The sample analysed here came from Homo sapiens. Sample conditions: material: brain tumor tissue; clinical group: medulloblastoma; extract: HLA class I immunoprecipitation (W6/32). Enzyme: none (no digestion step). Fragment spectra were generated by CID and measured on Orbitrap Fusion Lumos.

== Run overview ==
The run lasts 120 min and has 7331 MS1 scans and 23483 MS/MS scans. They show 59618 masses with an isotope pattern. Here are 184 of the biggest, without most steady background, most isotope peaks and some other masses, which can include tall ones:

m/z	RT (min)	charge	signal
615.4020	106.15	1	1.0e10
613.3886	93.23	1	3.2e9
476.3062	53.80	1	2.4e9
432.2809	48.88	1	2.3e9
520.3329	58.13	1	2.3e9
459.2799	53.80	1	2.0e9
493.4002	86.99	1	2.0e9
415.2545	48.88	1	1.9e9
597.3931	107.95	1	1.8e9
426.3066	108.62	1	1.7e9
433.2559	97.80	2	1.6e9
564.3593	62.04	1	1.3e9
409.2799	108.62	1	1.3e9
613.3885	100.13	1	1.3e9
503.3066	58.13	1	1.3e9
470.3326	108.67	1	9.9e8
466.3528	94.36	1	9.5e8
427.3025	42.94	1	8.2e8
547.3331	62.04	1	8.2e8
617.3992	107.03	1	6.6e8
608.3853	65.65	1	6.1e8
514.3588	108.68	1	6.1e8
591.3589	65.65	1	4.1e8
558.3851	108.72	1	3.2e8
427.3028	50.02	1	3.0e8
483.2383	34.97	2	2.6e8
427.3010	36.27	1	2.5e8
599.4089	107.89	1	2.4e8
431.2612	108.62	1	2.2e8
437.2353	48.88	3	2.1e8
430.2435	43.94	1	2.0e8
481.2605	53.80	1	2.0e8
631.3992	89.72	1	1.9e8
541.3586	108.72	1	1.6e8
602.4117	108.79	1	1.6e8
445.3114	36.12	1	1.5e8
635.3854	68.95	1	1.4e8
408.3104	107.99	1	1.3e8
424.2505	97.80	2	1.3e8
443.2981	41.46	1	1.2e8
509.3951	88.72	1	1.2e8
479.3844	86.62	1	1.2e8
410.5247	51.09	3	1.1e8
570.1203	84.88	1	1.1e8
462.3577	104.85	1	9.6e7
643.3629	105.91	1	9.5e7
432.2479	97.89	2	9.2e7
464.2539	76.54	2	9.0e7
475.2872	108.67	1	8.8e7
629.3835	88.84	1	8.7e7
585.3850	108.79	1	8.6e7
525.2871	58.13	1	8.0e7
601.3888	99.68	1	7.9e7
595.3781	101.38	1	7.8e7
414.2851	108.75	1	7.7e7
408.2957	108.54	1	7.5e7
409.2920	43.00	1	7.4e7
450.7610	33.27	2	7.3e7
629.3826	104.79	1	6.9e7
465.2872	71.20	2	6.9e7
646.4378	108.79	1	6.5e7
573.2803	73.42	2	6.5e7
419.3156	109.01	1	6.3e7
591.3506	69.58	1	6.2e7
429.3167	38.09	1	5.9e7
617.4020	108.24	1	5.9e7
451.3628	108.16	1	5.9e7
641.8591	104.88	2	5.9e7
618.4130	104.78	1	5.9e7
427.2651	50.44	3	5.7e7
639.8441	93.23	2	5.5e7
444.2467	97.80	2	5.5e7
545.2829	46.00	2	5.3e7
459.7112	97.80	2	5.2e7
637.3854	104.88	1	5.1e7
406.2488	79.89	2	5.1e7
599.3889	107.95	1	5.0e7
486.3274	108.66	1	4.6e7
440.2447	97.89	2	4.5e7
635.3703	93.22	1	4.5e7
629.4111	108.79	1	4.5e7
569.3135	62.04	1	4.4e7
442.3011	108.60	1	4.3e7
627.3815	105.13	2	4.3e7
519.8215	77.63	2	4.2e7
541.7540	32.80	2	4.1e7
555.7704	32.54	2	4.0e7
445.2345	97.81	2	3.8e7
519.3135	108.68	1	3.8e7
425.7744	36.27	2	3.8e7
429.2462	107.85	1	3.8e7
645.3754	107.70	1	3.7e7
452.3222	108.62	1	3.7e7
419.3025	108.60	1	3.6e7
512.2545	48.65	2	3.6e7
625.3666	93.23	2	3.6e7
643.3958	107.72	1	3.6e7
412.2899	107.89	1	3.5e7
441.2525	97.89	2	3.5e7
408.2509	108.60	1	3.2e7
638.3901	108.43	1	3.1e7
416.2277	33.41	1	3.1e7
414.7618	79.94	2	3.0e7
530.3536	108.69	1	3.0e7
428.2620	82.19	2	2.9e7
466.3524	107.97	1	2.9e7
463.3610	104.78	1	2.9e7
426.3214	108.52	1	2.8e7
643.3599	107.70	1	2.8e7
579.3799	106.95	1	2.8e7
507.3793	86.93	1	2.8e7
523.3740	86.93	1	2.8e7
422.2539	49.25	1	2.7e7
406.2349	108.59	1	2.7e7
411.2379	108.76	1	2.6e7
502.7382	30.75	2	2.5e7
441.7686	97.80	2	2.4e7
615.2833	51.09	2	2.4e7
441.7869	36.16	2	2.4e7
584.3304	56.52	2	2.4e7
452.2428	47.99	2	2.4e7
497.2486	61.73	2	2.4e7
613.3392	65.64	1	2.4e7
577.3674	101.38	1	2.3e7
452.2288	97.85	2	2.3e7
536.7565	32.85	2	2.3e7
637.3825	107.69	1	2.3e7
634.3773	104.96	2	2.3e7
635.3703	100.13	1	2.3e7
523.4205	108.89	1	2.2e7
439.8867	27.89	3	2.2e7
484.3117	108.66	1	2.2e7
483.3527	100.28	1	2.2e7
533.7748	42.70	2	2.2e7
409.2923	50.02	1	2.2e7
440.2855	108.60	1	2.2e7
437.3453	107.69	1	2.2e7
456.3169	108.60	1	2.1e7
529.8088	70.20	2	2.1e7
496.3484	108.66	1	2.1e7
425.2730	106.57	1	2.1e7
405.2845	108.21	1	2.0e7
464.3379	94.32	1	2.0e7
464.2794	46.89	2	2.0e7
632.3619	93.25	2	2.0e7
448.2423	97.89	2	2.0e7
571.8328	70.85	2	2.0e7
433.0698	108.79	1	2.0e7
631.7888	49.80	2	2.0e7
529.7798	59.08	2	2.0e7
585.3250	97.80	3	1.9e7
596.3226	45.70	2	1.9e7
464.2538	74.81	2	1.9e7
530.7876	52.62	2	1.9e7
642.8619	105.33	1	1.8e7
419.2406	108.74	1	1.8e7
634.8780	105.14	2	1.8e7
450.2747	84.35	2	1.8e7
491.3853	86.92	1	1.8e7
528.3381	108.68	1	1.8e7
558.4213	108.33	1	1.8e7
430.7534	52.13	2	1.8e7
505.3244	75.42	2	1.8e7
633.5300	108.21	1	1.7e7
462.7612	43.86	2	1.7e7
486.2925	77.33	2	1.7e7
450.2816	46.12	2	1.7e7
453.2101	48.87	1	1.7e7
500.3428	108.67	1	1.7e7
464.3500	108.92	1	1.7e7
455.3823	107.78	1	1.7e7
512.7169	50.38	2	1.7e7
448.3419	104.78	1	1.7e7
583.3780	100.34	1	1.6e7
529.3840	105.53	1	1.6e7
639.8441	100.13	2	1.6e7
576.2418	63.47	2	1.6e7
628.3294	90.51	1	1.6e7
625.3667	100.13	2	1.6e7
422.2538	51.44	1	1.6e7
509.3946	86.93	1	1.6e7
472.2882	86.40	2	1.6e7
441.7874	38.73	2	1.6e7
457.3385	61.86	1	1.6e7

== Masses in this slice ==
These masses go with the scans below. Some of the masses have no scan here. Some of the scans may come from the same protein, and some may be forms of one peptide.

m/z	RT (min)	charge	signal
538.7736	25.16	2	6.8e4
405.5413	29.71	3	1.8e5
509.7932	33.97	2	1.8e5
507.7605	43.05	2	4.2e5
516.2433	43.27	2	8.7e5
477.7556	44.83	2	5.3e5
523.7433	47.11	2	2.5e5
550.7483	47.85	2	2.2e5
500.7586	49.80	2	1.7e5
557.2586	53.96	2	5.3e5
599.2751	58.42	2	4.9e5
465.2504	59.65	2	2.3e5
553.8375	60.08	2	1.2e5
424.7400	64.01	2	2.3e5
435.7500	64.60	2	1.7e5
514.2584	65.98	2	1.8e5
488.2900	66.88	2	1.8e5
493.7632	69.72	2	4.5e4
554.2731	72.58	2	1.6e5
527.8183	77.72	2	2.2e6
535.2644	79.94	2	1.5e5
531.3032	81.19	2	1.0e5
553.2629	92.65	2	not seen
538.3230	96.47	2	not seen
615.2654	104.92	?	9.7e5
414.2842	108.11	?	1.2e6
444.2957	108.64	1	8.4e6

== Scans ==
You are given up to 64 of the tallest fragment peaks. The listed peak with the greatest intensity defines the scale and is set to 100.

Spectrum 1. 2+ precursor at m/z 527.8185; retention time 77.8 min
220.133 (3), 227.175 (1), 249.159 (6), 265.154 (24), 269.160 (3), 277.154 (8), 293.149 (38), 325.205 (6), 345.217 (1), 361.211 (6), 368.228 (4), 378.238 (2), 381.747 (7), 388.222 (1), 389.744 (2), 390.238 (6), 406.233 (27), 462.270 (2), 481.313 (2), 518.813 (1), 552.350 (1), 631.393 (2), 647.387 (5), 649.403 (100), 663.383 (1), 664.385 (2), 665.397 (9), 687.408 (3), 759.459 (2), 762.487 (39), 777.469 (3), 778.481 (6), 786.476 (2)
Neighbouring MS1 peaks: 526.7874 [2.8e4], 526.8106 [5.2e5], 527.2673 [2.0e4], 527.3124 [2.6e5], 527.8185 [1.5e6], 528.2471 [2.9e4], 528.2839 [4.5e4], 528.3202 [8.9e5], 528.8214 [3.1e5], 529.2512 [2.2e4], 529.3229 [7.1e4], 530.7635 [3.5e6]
Best candidate: YILVPLSHL
Assignment confidence: about even
Also possible: YILYLRTL (less likely)
From: Follicle-stimulating hormone receptor (FSHR, P23945), if the peptide is right
Fragment matches for the leading candidate: {"y2 +HL": 269.160, "y6": 665.397, "y7 +L": 778.481, "y7^2": 389.744, "b2 +YI": 277.154, "b3 +L": 390.238, "b7": 786.476, "b8^2 +H": 462.270, "y6-18": 647.387, "a2": 249.159, "p-18^2": 518.813}

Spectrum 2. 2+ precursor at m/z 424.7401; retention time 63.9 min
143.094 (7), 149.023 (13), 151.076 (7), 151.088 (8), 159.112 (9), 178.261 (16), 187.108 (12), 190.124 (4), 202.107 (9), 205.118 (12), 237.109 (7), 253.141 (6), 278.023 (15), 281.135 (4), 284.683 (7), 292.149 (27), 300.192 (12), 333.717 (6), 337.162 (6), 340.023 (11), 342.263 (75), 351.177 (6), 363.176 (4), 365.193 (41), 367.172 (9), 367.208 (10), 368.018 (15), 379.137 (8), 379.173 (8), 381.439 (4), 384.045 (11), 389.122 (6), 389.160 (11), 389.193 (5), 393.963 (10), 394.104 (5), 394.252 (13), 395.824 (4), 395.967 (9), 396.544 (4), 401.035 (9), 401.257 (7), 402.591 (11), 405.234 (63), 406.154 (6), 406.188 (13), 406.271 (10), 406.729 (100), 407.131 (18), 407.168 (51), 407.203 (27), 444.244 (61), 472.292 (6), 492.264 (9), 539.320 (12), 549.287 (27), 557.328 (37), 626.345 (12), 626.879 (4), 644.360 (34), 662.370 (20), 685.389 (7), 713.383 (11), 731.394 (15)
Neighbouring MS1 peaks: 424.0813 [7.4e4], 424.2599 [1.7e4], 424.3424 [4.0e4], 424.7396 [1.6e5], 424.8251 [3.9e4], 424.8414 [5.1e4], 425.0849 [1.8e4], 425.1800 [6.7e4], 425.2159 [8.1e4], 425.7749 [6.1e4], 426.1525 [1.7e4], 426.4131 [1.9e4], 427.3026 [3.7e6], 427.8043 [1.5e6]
Best candidate: SVLGSLSSV
Assignment confidence: almost certain
From: Nuclear pore complex protein Nup50 (NUP50, Q9UKX7)
Fragment matches: {"y2 +SV": 205.118, "y3 +S": 292.149, "y4 +L": 405.234, "y5 +S": 492.264, "y6 +G": 549.287, "y7 +L": 662.370, "b2 +SV": 187.108, "b3 +L": 300.192, "b5 +GS": 444.244, "b6 +L": 557.328, "b7 +S": 644.360, "b8 +S": 731.394, "b6-18": 539.320, "b7-18": 626.345, "b8-18": 713.383, "a2": 159.112}

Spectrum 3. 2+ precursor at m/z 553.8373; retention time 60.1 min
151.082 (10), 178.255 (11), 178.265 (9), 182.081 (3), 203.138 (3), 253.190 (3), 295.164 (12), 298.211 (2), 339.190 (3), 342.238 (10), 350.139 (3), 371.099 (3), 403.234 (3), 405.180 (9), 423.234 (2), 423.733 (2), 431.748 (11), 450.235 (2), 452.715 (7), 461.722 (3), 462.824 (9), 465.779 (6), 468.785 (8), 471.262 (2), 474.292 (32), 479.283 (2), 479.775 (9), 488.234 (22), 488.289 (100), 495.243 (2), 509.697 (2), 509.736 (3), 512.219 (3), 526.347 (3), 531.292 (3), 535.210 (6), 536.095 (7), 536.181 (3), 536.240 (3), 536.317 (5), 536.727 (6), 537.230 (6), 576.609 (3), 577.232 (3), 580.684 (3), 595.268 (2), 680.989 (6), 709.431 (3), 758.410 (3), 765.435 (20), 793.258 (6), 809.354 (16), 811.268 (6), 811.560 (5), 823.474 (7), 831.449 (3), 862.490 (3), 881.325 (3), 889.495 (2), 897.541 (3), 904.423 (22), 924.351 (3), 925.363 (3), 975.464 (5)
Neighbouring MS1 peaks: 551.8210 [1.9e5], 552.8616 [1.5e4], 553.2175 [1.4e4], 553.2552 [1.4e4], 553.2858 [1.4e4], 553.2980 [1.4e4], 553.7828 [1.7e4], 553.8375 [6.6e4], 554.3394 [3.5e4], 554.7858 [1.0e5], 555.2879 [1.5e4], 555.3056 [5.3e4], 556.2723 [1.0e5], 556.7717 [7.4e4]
Best candidate: GLLNRPNPLL
Assignment confidence: highly likely
From: Patatin-like phospholipase domain-containing protein 2 (PNPLA2, Q96AD5)
Fragment matches: {"y3 +PLL": 342.238, "y6 +RPN": 709.431, "y7 +N": 823.474, "y8^2 +L": 468.785, "b7": 765.435, "b8 +P": 862.490, "b8^2": 431.748, "b9^2 +L": 488.289, "b8-17^2": 423.234, "b9-18^2": 479.283, "b9-17^2": 479.775, "b8-17^2 iso1": 423.733}

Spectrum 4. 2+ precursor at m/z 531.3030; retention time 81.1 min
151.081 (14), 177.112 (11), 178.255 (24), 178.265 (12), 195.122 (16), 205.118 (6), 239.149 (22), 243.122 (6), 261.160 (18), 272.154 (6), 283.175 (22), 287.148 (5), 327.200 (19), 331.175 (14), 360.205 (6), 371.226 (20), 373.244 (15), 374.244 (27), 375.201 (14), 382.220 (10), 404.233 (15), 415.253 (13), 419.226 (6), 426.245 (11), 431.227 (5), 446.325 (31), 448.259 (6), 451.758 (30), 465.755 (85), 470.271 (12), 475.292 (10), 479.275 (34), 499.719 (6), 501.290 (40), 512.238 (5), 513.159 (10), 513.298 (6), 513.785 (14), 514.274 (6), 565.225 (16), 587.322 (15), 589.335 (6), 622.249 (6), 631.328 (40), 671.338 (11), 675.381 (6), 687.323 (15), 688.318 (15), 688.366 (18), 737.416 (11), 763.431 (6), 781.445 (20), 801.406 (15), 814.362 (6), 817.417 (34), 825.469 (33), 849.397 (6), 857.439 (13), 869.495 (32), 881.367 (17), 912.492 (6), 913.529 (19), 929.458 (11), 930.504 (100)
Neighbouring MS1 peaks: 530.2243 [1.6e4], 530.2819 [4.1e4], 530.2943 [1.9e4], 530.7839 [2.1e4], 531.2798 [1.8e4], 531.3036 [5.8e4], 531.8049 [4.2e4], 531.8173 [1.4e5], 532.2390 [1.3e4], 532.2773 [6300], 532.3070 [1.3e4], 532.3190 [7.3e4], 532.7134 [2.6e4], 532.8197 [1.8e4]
Best candidate: FLLTNNNLL
Assignment confidence: almost certain
From: Unconventional myosin-Ib (MYO1B, O43795)
Fragment matches: {"y6": 688.366, "b2 +FL": 261.160, "b3 +L": 374.244, "b4 +T": 475.292, "b5 +N": 589.335, "b7 +NN": 817.417, "b8 +L": 930.504, "y6-17": 671.338, "b8-18": 912.492}

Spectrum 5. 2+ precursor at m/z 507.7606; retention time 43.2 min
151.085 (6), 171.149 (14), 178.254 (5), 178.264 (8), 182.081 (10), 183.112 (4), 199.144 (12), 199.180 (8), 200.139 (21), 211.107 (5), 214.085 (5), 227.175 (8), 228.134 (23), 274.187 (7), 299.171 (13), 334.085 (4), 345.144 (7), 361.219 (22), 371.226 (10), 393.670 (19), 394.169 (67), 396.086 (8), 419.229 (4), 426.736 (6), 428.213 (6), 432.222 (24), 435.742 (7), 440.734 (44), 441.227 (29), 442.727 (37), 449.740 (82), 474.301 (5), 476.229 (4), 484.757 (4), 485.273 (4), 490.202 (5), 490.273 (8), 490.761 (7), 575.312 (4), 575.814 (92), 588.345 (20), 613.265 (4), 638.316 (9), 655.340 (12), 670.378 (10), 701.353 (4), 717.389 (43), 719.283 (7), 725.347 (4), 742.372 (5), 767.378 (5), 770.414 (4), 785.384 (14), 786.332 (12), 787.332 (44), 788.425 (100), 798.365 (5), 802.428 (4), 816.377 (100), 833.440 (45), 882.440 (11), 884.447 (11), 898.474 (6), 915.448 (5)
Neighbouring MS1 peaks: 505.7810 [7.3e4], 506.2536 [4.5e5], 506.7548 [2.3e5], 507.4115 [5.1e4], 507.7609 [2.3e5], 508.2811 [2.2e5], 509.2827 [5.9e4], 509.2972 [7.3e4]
Best candidate: VVDKIDYY
Assignment confidence: almost certain
From: Importin-8 (IPO8, O15397)
Fragment matches: {"y1 +Y": 182.081, "y2 +Y": 345.144, "y5 +KID": 701.353, "y6 +D": 816.377, "y7 +V": 915.448, "b2 +VV": 199.144, "b6": 670.378, "b7 +Y": 833.440, "y6-18": 798.365, "a2": 171.149}
Likely co-fragmented peptide: NLAENISRV [z=2] - b2 228.134, y2 274.187, b3 299.171, y3 361.219, b4 428.213, y4 474.301, y5 588.345, b6 655.340, y6 717.389, b7 742.372, y7 788.425, b8 898.474

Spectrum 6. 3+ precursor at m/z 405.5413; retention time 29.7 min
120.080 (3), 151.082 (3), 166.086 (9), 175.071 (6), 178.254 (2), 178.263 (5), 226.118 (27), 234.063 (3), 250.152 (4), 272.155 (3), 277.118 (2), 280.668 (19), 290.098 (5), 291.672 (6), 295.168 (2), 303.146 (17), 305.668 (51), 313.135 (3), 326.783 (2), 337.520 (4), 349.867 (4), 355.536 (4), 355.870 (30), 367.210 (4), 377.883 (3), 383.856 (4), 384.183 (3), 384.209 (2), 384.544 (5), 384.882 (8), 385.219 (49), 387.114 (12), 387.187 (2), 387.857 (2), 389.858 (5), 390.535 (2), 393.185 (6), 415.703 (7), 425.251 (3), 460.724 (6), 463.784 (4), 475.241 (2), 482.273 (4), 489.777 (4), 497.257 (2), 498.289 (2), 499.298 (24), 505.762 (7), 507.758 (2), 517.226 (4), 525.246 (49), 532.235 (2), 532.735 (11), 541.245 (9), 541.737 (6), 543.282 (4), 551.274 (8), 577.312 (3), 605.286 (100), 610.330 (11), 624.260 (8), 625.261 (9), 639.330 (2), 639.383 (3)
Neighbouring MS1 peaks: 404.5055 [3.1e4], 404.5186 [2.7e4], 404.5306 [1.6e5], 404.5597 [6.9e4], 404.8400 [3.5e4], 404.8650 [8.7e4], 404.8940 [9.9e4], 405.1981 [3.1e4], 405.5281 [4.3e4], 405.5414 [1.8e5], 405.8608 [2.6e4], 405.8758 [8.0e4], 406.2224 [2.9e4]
Best candidate: RVEPQPRM(+15.99)W
Assignment confidence: highly likely
From: Junctional cadherin 5-associated protein (JCAD, Q9P266)
Fragment matches: {"y4": 605.286, "y4^2": 303.146, "y6^2 +PQ": 415.703, "b3 +RVE": 385.219, "b4 +P": 482.273, "b5 +Q": 610.330, "b5^2": 305.668, "b8^2 +PRM(+15.99)": 505.762, "b2-17^2": 120.080, "b3-18": 367.210, "p-64^3": 384.209, "internal PQ": 226.118}

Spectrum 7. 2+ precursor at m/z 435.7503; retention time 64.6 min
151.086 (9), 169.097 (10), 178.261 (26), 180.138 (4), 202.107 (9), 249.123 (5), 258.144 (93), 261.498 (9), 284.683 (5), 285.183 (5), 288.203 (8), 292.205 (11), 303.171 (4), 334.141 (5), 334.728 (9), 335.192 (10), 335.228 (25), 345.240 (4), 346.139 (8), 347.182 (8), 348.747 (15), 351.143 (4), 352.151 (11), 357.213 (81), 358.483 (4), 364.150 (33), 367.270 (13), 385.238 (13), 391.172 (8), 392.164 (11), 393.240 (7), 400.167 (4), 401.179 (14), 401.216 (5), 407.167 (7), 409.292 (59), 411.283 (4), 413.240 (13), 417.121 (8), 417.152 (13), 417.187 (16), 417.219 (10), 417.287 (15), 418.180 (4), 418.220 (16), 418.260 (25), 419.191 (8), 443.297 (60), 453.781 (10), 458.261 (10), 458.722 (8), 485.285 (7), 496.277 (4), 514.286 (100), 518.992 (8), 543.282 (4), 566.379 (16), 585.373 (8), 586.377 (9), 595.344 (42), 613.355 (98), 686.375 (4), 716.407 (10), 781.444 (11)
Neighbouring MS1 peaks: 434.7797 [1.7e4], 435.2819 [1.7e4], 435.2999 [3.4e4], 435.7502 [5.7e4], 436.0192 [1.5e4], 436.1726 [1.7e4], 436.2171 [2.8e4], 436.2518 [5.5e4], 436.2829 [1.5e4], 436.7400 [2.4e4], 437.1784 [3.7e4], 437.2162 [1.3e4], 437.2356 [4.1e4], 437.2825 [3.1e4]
Best candidate: ALDLTVPAA
Assignment confidence: almost certain
From: RNA-binding protein MEX3D (MEX3D, Q86XN8)
Fragment matches: {"y3 +PAA": 258.144, "y4 +V": 357.213, "y5 +T": 458.261, "y7 +DL": 686.375, "b4": 413.240, "b5 +T": 514.286, "b6 +V": 613.355, "b8 +PA": 781.444, "b5-18": 496.277, "b6-18": 595.344, "internal PA": 169.097}

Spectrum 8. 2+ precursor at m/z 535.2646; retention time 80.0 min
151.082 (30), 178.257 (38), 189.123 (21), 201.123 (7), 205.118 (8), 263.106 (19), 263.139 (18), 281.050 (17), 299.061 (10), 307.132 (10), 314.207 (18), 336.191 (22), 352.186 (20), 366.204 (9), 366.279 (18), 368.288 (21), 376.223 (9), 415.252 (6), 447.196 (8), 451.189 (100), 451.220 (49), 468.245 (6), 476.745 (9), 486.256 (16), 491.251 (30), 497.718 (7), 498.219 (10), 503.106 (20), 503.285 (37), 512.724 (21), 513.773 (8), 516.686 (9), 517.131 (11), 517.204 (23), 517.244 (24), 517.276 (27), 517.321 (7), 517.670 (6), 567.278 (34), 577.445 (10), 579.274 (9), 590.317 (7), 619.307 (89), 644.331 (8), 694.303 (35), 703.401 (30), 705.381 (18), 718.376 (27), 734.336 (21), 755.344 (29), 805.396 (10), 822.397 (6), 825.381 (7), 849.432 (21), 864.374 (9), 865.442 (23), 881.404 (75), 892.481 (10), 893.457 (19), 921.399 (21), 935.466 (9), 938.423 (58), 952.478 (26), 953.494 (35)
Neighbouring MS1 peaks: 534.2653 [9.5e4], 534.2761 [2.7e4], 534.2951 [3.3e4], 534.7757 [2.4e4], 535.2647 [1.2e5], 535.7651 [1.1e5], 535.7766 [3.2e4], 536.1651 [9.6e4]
Best candidate: YVLDQDFGL
Assignment confidence: almost certain
From: Zinc finger and SCAN domain-containing protein 30 (ZSCAN30, Q86W11)
Fragment matches: {"y2 +GL": 189.123, "y3 +F": 336.191, "y4 +D": 451.220, "y5 +Q": 579.274, "y6 +D": 694.303, "b2 +YV": 263.139, "b3 +L": 376.223, "b4 +D": 491.251, "b5 +Q": 619.307, "b6 +D": 734.336, "b7 +F": 881.404, "b8 +G": 938.423, "b7-17": 864.374, "b8-17": 921.399}
Likely co-fragmented peptide: ILFESQFSV [z=2] - y2 205.118, y3 352.186, b4 503.285, y5 567.278, b5 590.317, b6 718.376, b7 865.442, b8 952.478

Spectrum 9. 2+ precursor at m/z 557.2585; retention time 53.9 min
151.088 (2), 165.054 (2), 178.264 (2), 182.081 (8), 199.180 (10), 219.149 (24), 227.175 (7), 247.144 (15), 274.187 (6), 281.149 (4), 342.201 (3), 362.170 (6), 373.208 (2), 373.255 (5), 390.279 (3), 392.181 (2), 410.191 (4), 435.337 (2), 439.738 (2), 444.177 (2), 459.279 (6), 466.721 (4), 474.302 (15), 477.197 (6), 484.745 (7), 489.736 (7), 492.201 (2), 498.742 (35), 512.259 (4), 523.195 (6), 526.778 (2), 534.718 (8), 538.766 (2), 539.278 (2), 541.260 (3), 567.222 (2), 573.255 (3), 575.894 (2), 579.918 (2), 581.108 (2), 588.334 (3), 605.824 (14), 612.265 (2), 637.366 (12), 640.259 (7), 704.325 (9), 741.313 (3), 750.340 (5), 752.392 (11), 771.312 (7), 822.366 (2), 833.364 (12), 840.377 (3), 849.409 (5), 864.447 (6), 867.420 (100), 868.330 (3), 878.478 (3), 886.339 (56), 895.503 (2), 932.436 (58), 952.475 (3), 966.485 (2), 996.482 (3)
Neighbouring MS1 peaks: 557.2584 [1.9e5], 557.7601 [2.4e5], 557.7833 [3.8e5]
Best candidate: (-17.03)-QSDKVYEVY
Assignment confidence: almost certain
From: Probable C-mannosyltransferase DPY19L4 (DPY19L4, Q7Z388)
Fragment matches: {"y1 +Y": 182.081, "y2 +V": 281.149, "y3 +E": 410.191, "y4 +Y": 573.255, "b5": 541.260, "b6 +Y": 704.325, "b7 +E": 833.364, "b8 +V": 932.436, "b8^2": 466.721, "y3-18": 392.181}
Likely co-fragmented peptide: FVDDYTVRV [z=2] - b2 247.144, y2 274.187, b3 362.170, y3 373.255, y4 474.302, b4 477.197, y5 637.366, b5 640.259, y6 752.392, b7 840.377, y7 867.420, y8 966.485, b8 996.482

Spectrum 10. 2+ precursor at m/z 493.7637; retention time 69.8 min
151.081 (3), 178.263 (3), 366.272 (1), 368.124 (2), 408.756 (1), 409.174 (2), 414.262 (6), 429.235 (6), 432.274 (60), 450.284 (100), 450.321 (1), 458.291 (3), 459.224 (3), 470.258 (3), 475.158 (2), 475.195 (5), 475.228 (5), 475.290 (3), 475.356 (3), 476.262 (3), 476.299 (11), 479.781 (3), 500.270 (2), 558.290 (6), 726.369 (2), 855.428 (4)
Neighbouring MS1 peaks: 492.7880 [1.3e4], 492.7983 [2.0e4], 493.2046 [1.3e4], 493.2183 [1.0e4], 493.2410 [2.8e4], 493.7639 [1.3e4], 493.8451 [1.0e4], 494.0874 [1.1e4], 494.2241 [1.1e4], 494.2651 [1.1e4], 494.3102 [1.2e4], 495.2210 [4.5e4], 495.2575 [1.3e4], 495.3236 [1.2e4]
Best candidate: FLPEAPAEL
Assignment confidence: highly likely
From: DNA replication licensing factor MCM2 (MCM2, P49736)
Fragment matches: {"y4": 429.235, "y5 +A": 500.270, "b5": 558.290, "b7 +PA": 726.369, "b8 +E": 855.428}

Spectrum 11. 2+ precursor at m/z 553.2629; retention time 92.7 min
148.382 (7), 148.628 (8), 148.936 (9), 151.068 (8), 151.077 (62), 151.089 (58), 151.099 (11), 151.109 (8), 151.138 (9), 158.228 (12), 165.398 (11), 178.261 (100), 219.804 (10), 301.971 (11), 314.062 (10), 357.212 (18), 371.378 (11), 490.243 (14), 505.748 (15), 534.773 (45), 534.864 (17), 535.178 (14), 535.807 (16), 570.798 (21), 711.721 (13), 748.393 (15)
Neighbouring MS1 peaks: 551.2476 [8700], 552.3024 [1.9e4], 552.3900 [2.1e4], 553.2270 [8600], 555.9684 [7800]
Best candidate: not identified

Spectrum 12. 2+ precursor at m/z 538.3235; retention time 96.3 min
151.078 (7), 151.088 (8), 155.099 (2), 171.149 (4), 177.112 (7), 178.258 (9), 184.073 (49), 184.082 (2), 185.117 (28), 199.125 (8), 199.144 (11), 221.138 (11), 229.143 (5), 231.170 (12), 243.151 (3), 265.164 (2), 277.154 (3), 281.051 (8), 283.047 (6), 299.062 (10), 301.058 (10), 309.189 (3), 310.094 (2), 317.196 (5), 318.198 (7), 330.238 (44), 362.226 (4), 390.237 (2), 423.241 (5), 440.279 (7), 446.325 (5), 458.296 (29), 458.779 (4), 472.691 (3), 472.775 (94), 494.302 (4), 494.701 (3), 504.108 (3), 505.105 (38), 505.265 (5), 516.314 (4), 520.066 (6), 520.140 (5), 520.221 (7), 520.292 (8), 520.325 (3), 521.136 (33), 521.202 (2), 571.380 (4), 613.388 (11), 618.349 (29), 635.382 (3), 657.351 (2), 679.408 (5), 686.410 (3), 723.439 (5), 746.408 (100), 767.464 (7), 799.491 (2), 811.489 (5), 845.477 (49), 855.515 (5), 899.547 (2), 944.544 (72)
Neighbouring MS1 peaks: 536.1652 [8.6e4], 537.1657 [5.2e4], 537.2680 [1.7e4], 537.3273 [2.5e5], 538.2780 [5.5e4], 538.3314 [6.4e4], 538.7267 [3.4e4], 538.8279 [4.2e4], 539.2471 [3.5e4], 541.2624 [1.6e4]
Best candidate: YILDLQVVL
Assignment confidence: almost certain
From: DNA-binding protein inhibitor ID-3 (ID3, Q02535)
Fragment matches: {"y2 +VL": 231.170, "y3 +V": 330.238, "y4 +Q": 458.296, "y5 +L": 571.380, "y6 +D": 686.410, "y7 +L": 799.491, "b2 +YI": 277.154, "b3 +L": 390.237, "b4 +D": 505.265, "b5 +L": 618.349, "b6 +Q": 746.408, "b7 +V": 845.477, "b8 +V": 944.544, "internal VV-28": 171.149, "internal VV": 199.144}

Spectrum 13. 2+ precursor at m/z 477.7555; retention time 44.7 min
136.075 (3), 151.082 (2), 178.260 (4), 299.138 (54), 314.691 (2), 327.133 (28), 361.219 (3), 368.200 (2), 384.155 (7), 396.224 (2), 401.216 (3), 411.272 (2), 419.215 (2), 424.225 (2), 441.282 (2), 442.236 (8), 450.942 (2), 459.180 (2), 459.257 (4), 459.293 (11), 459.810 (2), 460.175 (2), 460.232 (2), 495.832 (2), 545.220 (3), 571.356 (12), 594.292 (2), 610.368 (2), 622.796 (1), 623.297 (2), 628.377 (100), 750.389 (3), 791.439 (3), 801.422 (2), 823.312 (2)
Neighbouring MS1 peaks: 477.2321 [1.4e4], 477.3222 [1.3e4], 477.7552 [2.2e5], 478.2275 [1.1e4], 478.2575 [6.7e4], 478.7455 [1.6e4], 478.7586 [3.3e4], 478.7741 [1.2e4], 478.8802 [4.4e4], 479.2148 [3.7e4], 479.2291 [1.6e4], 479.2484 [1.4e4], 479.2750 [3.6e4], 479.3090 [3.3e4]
Best candidate: YYGPLRSV
Assignment confidence: almost certain
From: Serine/arginine-rich splicing factor 3 (SRSF3, P84103)
Fragment matches: {"y3 +RSV": 361.219, "y5 +PL": 571.356, "y6 +G": 628.377, "y6^2": 314.691, "y7 +Y": 791.439, "y7^2": 396.224, "b2 +YY": 327.133, "b3 +G": 384.155, "b5 +PL": 594.292, "b6 +R": 750.389, "b7^2 +S": 419.215, "y6-18": 610.368, "a2": 299.138, "imm Y": 136.075}

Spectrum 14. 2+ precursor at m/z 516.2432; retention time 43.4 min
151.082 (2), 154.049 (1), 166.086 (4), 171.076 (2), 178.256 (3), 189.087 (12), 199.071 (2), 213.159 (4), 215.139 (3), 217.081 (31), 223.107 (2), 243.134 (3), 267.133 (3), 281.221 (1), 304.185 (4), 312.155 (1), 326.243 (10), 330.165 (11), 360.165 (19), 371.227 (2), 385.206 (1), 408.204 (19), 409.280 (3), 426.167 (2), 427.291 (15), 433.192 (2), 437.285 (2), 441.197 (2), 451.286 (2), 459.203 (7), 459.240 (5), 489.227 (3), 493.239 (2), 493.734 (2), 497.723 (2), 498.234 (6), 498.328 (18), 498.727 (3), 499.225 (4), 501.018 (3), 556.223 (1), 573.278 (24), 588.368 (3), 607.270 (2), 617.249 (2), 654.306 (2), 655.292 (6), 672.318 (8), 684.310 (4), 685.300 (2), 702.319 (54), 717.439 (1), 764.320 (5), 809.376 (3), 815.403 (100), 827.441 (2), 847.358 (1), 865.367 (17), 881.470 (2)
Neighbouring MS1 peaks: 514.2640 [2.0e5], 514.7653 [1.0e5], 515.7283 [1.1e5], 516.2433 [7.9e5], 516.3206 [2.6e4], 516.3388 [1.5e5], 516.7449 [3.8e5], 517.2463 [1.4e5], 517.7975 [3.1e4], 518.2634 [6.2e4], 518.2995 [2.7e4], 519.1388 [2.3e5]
Best candidate: SEIENVHGF
Assignment confidence: almost certain
From: Disks large homolog 1 (DLG1, Q12959)
Fragment matches: {"y1 +F": 166.086, "y2 +G": 223.107, "y3 +H": 360.165, "y5 +NV": 573.278, "y6 +E": 702.319, "y7 +I": 815.403, "y7^2": 408.204, "b2 +SE": 217.081, "b3 +I": 330.165, "b4 +E": 459.203, "b6 +NV": 672.318, "b7 +H": 809.376, "y6-18": 684.310, "b2-18": 199.071, "b3-18": 312.155, "b4-18": 441.197, "b5-17": 556.223, "b6-18": 654.306, "b6-17": 655.292, "a2": 189.087, "internal EI-28": 215.139, "internal EI": 243.134}

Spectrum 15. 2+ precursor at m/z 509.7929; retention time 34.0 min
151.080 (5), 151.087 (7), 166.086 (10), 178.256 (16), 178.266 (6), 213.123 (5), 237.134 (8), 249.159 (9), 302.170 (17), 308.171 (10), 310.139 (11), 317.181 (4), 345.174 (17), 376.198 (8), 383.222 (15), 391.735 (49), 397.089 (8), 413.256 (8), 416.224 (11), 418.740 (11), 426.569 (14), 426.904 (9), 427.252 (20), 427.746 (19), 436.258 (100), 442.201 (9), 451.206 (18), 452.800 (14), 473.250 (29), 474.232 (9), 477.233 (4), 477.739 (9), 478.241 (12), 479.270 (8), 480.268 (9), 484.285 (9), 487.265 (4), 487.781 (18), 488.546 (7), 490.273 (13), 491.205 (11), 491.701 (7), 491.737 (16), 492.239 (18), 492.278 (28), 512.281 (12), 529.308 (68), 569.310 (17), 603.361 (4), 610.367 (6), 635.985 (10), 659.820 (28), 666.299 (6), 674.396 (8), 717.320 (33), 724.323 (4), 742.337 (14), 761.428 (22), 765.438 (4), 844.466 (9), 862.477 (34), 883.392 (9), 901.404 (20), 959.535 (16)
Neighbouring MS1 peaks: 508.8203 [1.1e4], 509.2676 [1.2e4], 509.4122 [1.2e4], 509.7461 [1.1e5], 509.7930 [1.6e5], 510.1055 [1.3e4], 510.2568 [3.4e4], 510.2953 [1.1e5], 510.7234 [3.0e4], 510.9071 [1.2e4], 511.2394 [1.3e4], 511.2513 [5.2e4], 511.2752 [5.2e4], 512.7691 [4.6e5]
Best candidate: RTSAIPRAF
Assignment confidence: almost certain
From: Adenomatous polyposis coli protein 2 (APC2, O95996)
Fragment matches: {"y1 +F": 166.086, "y4 +PRA": 490.273, "y5 +I": 603.361, "y6 +A": 674.396, "y7 +S": 761.428, "y8 +T": 862.477, "b4": 416.224, "b5 +I": 529.308, "b7^2 +PR": 391.735, "b8^2 +A": 427.252, "y3-17": 376.198, "y4-17": 473.250, "y8-18": 844.466, "b5-17": 512.281, "b7-17": 765.438, "b7-17^2": 383.222, "b8-17^2": 418.740}
Likely co-fragmented peptide: YLTHDSPSV [z=2] - y3 302.170, b6 717.320, y7 742.337, b8 901.404

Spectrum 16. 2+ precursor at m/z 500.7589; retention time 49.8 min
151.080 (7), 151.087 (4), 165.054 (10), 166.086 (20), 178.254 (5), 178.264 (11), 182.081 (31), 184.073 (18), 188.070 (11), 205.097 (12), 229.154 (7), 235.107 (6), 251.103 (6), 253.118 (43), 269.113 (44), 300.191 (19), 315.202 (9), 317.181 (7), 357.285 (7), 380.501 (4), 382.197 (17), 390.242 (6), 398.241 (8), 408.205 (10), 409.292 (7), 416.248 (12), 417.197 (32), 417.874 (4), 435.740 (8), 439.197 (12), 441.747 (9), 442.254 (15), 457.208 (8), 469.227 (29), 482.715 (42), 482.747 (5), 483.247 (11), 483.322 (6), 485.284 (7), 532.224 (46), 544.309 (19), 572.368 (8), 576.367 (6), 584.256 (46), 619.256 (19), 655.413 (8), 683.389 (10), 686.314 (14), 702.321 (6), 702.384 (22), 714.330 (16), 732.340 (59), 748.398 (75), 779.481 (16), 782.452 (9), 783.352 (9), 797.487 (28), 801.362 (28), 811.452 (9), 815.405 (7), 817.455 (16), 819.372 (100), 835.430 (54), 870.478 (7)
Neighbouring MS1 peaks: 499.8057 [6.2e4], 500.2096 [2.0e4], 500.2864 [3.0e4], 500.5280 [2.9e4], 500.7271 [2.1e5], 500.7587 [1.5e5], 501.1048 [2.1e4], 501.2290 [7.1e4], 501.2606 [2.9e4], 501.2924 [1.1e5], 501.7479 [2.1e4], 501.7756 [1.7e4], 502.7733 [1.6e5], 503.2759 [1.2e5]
Best candidate: KSVTQGFSF
Assignment confidence: almost certain
From: Septin-8 (SEPTIN8, Q92599)
Fragment matches: {"y1 +F": 166.086, "y2 +S": 253.118, "y4 +GF": 457.208, "y6 +TQ": 686.314, "b3 +KSV": 315.202, "b4 +T": 416.248, "b5 +Q": 544.309, "b7 +GF": 748.398, "b8 +S": 835.430, "y2-18": 235.107, "y4-18": 439.197, "b4-18": 398.241}

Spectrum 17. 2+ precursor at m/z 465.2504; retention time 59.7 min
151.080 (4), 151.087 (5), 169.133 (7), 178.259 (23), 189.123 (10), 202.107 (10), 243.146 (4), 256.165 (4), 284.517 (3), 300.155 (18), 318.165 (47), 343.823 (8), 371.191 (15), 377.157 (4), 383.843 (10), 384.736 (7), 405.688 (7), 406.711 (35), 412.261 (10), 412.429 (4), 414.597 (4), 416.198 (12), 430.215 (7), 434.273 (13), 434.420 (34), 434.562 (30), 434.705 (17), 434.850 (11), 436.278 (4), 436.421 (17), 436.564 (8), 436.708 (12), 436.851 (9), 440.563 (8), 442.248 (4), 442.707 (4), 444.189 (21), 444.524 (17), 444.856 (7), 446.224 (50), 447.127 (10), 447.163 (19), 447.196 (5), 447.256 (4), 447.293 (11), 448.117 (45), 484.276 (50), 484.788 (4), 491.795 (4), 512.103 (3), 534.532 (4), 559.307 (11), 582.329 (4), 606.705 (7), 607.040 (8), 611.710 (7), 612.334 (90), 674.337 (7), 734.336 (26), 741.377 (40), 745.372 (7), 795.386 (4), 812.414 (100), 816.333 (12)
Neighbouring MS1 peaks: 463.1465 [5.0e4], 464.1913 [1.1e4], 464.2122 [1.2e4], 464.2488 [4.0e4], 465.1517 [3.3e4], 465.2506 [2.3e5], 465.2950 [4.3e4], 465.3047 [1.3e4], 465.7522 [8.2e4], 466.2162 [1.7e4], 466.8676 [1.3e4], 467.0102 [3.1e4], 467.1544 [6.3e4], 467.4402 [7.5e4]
Best candidate: ALADLQEAV
Assignment confidence: almost certain
From: Protein TANC1 (TANC1, Q9C0D5)
Fragment matches: {"y2 +AV": 189.123, "y3 +E": 318.165, "y4 +Q": 446.224, "y5 +L": 559.307, "y6 +D": 674.337, "y7 +A": 745.372, "b3 +ALA": 256.165, "b4 +D": 371.191, "b5 +L": 484.276, "b6 +Q": 612.334, "b7 +E": 741.377, "b8 +A": 812.414, "y3-18": 300.155, "b8-17": 795.386}

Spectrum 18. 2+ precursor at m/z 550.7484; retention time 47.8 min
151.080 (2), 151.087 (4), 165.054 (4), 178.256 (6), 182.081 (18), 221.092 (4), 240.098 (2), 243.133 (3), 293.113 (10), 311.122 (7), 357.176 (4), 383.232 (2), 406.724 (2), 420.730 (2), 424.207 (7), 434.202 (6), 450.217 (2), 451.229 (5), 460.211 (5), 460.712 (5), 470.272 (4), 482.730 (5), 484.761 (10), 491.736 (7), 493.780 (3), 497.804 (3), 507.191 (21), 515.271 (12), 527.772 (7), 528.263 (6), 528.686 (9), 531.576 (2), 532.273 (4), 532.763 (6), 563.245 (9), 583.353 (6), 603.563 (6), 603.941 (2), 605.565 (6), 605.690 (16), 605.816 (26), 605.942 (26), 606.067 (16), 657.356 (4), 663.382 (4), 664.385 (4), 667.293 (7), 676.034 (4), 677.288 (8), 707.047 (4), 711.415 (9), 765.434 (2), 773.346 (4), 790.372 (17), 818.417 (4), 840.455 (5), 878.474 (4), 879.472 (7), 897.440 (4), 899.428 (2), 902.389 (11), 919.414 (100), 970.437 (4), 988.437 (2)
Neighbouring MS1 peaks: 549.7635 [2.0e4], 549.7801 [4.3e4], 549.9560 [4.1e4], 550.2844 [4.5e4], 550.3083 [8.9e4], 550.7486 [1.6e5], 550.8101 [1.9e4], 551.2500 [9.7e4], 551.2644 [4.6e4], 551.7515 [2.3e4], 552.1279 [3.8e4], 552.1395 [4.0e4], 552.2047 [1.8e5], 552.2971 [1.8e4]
Best candidate: YAAQENLEY
Assignment confidence: almost certain
From: F-box only protein 21 (FBXO21, O94952)
Fragment matches: {"y1 +Y": 182.081, "y2 +E": 311.122, "y3 +L": 424.207, "y5 +EN": 667.293, "b4": 434.202, "b5 +E": 563.245, "b6 +N": 677.288, "b7 +L": 790.372, "b8 +E": 919.414, "y2-18": 293.113, "b7-17": 773.346, "b8-17": 902.389, "internal ENL": 357.176}

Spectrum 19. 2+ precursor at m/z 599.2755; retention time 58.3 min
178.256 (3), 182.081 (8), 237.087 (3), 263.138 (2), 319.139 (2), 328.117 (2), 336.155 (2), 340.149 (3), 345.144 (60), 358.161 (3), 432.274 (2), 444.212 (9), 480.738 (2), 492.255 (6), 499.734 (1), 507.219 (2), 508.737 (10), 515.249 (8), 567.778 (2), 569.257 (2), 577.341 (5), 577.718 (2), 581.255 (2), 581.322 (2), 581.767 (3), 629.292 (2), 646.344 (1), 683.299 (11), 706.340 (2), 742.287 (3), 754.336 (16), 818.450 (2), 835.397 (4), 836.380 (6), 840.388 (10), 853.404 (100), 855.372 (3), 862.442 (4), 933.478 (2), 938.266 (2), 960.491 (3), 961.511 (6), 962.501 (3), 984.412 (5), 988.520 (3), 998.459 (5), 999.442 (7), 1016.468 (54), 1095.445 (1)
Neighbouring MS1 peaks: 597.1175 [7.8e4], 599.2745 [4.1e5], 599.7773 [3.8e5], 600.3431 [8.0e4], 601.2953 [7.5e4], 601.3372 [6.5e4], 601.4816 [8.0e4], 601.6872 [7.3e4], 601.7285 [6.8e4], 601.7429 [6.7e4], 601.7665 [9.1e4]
Best candidate: ELDPNNAVYY
Assignment confidence: almost certain
From: Small glutamine-rich tetratricopeptide repeat-containing protein beta (SGTB, Q96EQ0)
Fragment matches: {"y1 +Y": 182.081, "y2 +Y": 345.144, "y3 +V": 444.212, "y4 +A": 515.249, "y5 +N": 629.292, "y7 +PN": 840.388, "b3 +ELD": 358.161, "b5 +PN": 569.257, "b6 +N": 683.299, "b7 +A": 754.336, "b8 +V": 853.404, "b9 +Y": 1016.468, "b3-18": 340.149, "b8-18": 835.397, "b8-17": 836.380, "b9-18": 998.459, "b9-17": 999.442, "internal VY": 263.138}

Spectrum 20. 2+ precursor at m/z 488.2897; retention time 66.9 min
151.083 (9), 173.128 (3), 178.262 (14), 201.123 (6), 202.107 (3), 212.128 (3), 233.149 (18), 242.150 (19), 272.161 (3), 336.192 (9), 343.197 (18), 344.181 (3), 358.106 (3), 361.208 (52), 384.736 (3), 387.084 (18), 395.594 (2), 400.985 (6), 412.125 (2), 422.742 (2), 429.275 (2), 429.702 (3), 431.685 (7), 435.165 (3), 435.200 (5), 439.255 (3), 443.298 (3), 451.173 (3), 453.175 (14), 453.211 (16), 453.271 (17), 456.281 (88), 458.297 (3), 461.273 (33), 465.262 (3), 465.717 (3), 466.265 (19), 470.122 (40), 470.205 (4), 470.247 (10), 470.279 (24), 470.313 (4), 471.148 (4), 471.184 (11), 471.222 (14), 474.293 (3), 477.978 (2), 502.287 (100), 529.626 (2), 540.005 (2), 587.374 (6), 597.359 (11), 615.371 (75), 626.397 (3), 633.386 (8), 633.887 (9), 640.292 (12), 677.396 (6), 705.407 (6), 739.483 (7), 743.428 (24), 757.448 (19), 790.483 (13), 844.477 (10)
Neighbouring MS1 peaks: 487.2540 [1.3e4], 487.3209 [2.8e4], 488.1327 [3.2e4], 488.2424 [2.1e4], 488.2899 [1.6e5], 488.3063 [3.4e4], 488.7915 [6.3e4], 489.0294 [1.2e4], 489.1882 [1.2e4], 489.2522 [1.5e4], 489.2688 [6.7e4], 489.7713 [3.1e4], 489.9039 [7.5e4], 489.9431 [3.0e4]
Best candidate: VTSTILQTI
Assignment confidence: almost certain
From: 26S proteasome non-ATPase regulatory subunit 2 (PSMD2, Q13200)
Fragment matches: {"y2 +TI": 233.149, "y3 +Q": 361.208, "y4 +L": 474.293, "y5 +I": 587.374, "b2 +VT": 201.123, "b5 +STI": 502.287, "b6 +L": 615.371, "b7 +Q": 743.428, "b8 +T": 844.477, "y3-18": 343.197, "y3-17": 344.181, "y4-18": 456.281, "y7-18": 757.448, "b6-18": 597.359, "a2": 173.128, "internal LQ": 242.150}

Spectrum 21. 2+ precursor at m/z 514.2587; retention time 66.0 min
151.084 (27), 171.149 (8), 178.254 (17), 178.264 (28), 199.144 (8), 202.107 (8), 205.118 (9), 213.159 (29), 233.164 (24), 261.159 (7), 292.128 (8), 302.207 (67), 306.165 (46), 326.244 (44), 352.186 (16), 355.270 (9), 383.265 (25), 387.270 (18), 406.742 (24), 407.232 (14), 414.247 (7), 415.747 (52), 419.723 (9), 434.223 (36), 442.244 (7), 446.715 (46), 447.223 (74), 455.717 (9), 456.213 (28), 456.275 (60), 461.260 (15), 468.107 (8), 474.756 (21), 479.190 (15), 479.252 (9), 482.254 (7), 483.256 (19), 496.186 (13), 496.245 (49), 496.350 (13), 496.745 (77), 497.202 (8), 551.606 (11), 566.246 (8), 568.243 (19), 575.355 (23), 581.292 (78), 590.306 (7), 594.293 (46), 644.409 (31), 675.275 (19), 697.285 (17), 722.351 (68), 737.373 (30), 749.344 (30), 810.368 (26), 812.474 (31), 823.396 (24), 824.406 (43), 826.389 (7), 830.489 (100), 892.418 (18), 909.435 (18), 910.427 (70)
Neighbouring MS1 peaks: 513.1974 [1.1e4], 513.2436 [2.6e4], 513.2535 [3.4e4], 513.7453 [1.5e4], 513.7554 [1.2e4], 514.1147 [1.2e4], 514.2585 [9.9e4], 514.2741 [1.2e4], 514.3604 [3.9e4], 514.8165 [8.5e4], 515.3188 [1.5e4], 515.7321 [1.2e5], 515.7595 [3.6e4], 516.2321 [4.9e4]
Best candidate: FIGEFQTSV
Assignment confidence: almost certain
From: Copine-2 (CPNE2, Q96FN4)
Fragment matches: {"y2 +SV": 205.118, "y3 +T": 306.165, "y4 +Q": 434.223, "y5 +F": 581.292, "b2 +FI": 261.159, "b4 +GE": 447.223, "b5 +F": 594.293, "b6 +Q": 722.351, "b7 +T": 823.396, "b8 +S": 910.427, "y7-18": 749.344, "b8-18": 892.418, "a2": 233.164}

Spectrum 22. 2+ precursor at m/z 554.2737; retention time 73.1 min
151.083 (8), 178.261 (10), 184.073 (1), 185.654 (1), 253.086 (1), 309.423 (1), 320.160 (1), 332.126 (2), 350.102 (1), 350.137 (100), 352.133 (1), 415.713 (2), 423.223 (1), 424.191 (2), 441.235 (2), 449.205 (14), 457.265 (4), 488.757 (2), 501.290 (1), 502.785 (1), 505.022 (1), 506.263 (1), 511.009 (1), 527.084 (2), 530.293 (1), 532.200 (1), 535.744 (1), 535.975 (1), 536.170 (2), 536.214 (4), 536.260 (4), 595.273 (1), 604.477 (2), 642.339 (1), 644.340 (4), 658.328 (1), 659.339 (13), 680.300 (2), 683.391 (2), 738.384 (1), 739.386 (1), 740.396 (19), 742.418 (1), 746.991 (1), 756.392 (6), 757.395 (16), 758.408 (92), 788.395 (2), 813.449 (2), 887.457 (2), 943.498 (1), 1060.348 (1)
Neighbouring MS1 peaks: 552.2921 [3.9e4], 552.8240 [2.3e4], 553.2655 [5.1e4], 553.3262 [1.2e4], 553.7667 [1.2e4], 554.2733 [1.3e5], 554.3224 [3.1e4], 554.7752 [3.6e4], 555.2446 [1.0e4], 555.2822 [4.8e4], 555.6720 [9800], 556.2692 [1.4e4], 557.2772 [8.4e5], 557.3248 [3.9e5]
Best candidate: YVGEPLVCEV
Assignment confidence: highly likely
From: Glucose-fructose oxidoreductase domain-containing protein 1 (GFOD1, Q9NXC2)
Fragment matches: {"y3 +CEV": 350.137, "b3 +YVG": 320.160, "b4 +E": 449.205, "b6 +PL": 659.339, "b7 +V": 758.408, "y3-18": 332.126, "b7-18": 740.396}

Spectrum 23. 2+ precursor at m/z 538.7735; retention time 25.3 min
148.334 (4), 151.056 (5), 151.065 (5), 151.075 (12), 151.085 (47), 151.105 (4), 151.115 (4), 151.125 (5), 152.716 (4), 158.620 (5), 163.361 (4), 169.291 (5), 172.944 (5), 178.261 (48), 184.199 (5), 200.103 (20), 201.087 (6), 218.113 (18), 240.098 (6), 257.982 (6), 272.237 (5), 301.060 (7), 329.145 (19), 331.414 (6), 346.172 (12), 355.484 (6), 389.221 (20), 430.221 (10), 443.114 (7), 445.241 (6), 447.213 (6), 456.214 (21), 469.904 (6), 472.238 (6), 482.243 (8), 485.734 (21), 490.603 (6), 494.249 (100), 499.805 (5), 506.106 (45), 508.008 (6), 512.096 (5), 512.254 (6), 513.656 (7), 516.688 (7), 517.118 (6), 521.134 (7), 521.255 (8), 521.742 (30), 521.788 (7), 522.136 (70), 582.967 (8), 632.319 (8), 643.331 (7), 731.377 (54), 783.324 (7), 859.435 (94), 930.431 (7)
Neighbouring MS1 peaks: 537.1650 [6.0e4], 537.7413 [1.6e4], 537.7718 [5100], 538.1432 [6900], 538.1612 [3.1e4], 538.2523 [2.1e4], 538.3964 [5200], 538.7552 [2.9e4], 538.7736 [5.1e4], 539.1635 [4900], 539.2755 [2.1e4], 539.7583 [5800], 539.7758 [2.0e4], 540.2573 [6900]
Best candidate: KIM(+15.99)DQVQQA
Assignment confidence: highly likely
From: Adenomatous polyposis coli protein (APC, P25054)
Fragment matches: {"y2 +QA": 218.113, "y3 +Q": 346.172, "y4 +V": 445.241, "b3 +KIM(+15.99)": 389.221, "b6 +DQV": 731.377, "b7 +Q": 859.435, "b7^2": 430.221, "b8^2 +Q": 494.249, "y2-18": 200.103, "y2-17": 201.087, "y3-17": 329.145, "y8-18": 930.431, "b8-17^2": 485.734}

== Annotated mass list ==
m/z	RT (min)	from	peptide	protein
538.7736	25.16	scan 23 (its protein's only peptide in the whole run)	KIM(+15.99)DQVQQA	APC (rests on one peptide)
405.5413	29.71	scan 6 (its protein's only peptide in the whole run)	RVEPQPRM(+15.99)W	JCAD (rests on one peptide)
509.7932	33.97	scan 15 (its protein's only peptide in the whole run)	RTSAIPRAF	APC2 (rests on one peptide)
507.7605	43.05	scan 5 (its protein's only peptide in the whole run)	VVDKIDYY	IPO8 (rests on one peptide)
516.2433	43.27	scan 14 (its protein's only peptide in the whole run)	SEIENVHGF	DLG1 (rests on one peptide)
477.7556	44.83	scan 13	YYGPLRSV	SRSF3
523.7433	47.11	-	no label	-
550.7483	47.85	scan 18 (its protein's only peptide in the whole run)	YAAQENLEY	FBXO21 (rests on one peptide)
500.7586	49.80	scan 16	KSVTQGFSF	SEPTIN8
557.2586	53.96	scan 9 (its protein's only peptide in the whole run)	(-17.03)-QSDKVYEVY	DPY19L4 (rests on one peptide)
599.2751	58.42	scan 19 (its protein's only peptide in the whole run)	ELDPNNAVYY	SGTB (rests on one peptide)
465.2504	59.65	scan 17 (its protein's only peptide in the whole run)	ALADLQEAV	TANC1 (rests on one peptide)
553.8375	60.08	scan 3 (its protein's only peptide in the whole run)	GLLNRPNPLL	PNPLA2 (rests on one peptide)
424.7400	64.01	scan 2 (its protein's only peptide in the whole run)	SVLGSLSSV	NUP50 (rests on one peptide)
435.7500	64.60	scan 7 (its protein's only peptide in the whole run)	ALDLTVPAA	MEX3D (rests on one peptide)
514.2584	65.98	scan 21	FIGEFQTSV	CPNE2
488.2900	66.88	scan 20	VTSTILQTI	PSMD2
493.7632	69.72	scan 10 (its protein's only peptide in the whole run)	FLPEAPAEL	MCM2 (rests on one peptide)
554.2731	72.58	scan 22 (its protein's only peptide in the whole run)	YVGEPLVCEV	GFOD1 (rests on one peptide)
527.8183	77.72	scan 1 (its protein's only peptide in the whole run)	YILVPLSHL (uncertain)	FSHR, if the peptide is right (rests on one peptide)
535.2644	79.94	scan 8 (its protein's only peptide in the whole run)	YVLDQDFGL	ZSCAN30 (rests on one peptide)
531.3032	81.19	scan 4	FLLTNNNLL	MYO1B
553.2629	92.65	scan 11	no label	-
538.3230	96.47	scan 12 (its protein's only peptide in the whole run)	YILDLQVVL	ID3 (rests on one peptide)
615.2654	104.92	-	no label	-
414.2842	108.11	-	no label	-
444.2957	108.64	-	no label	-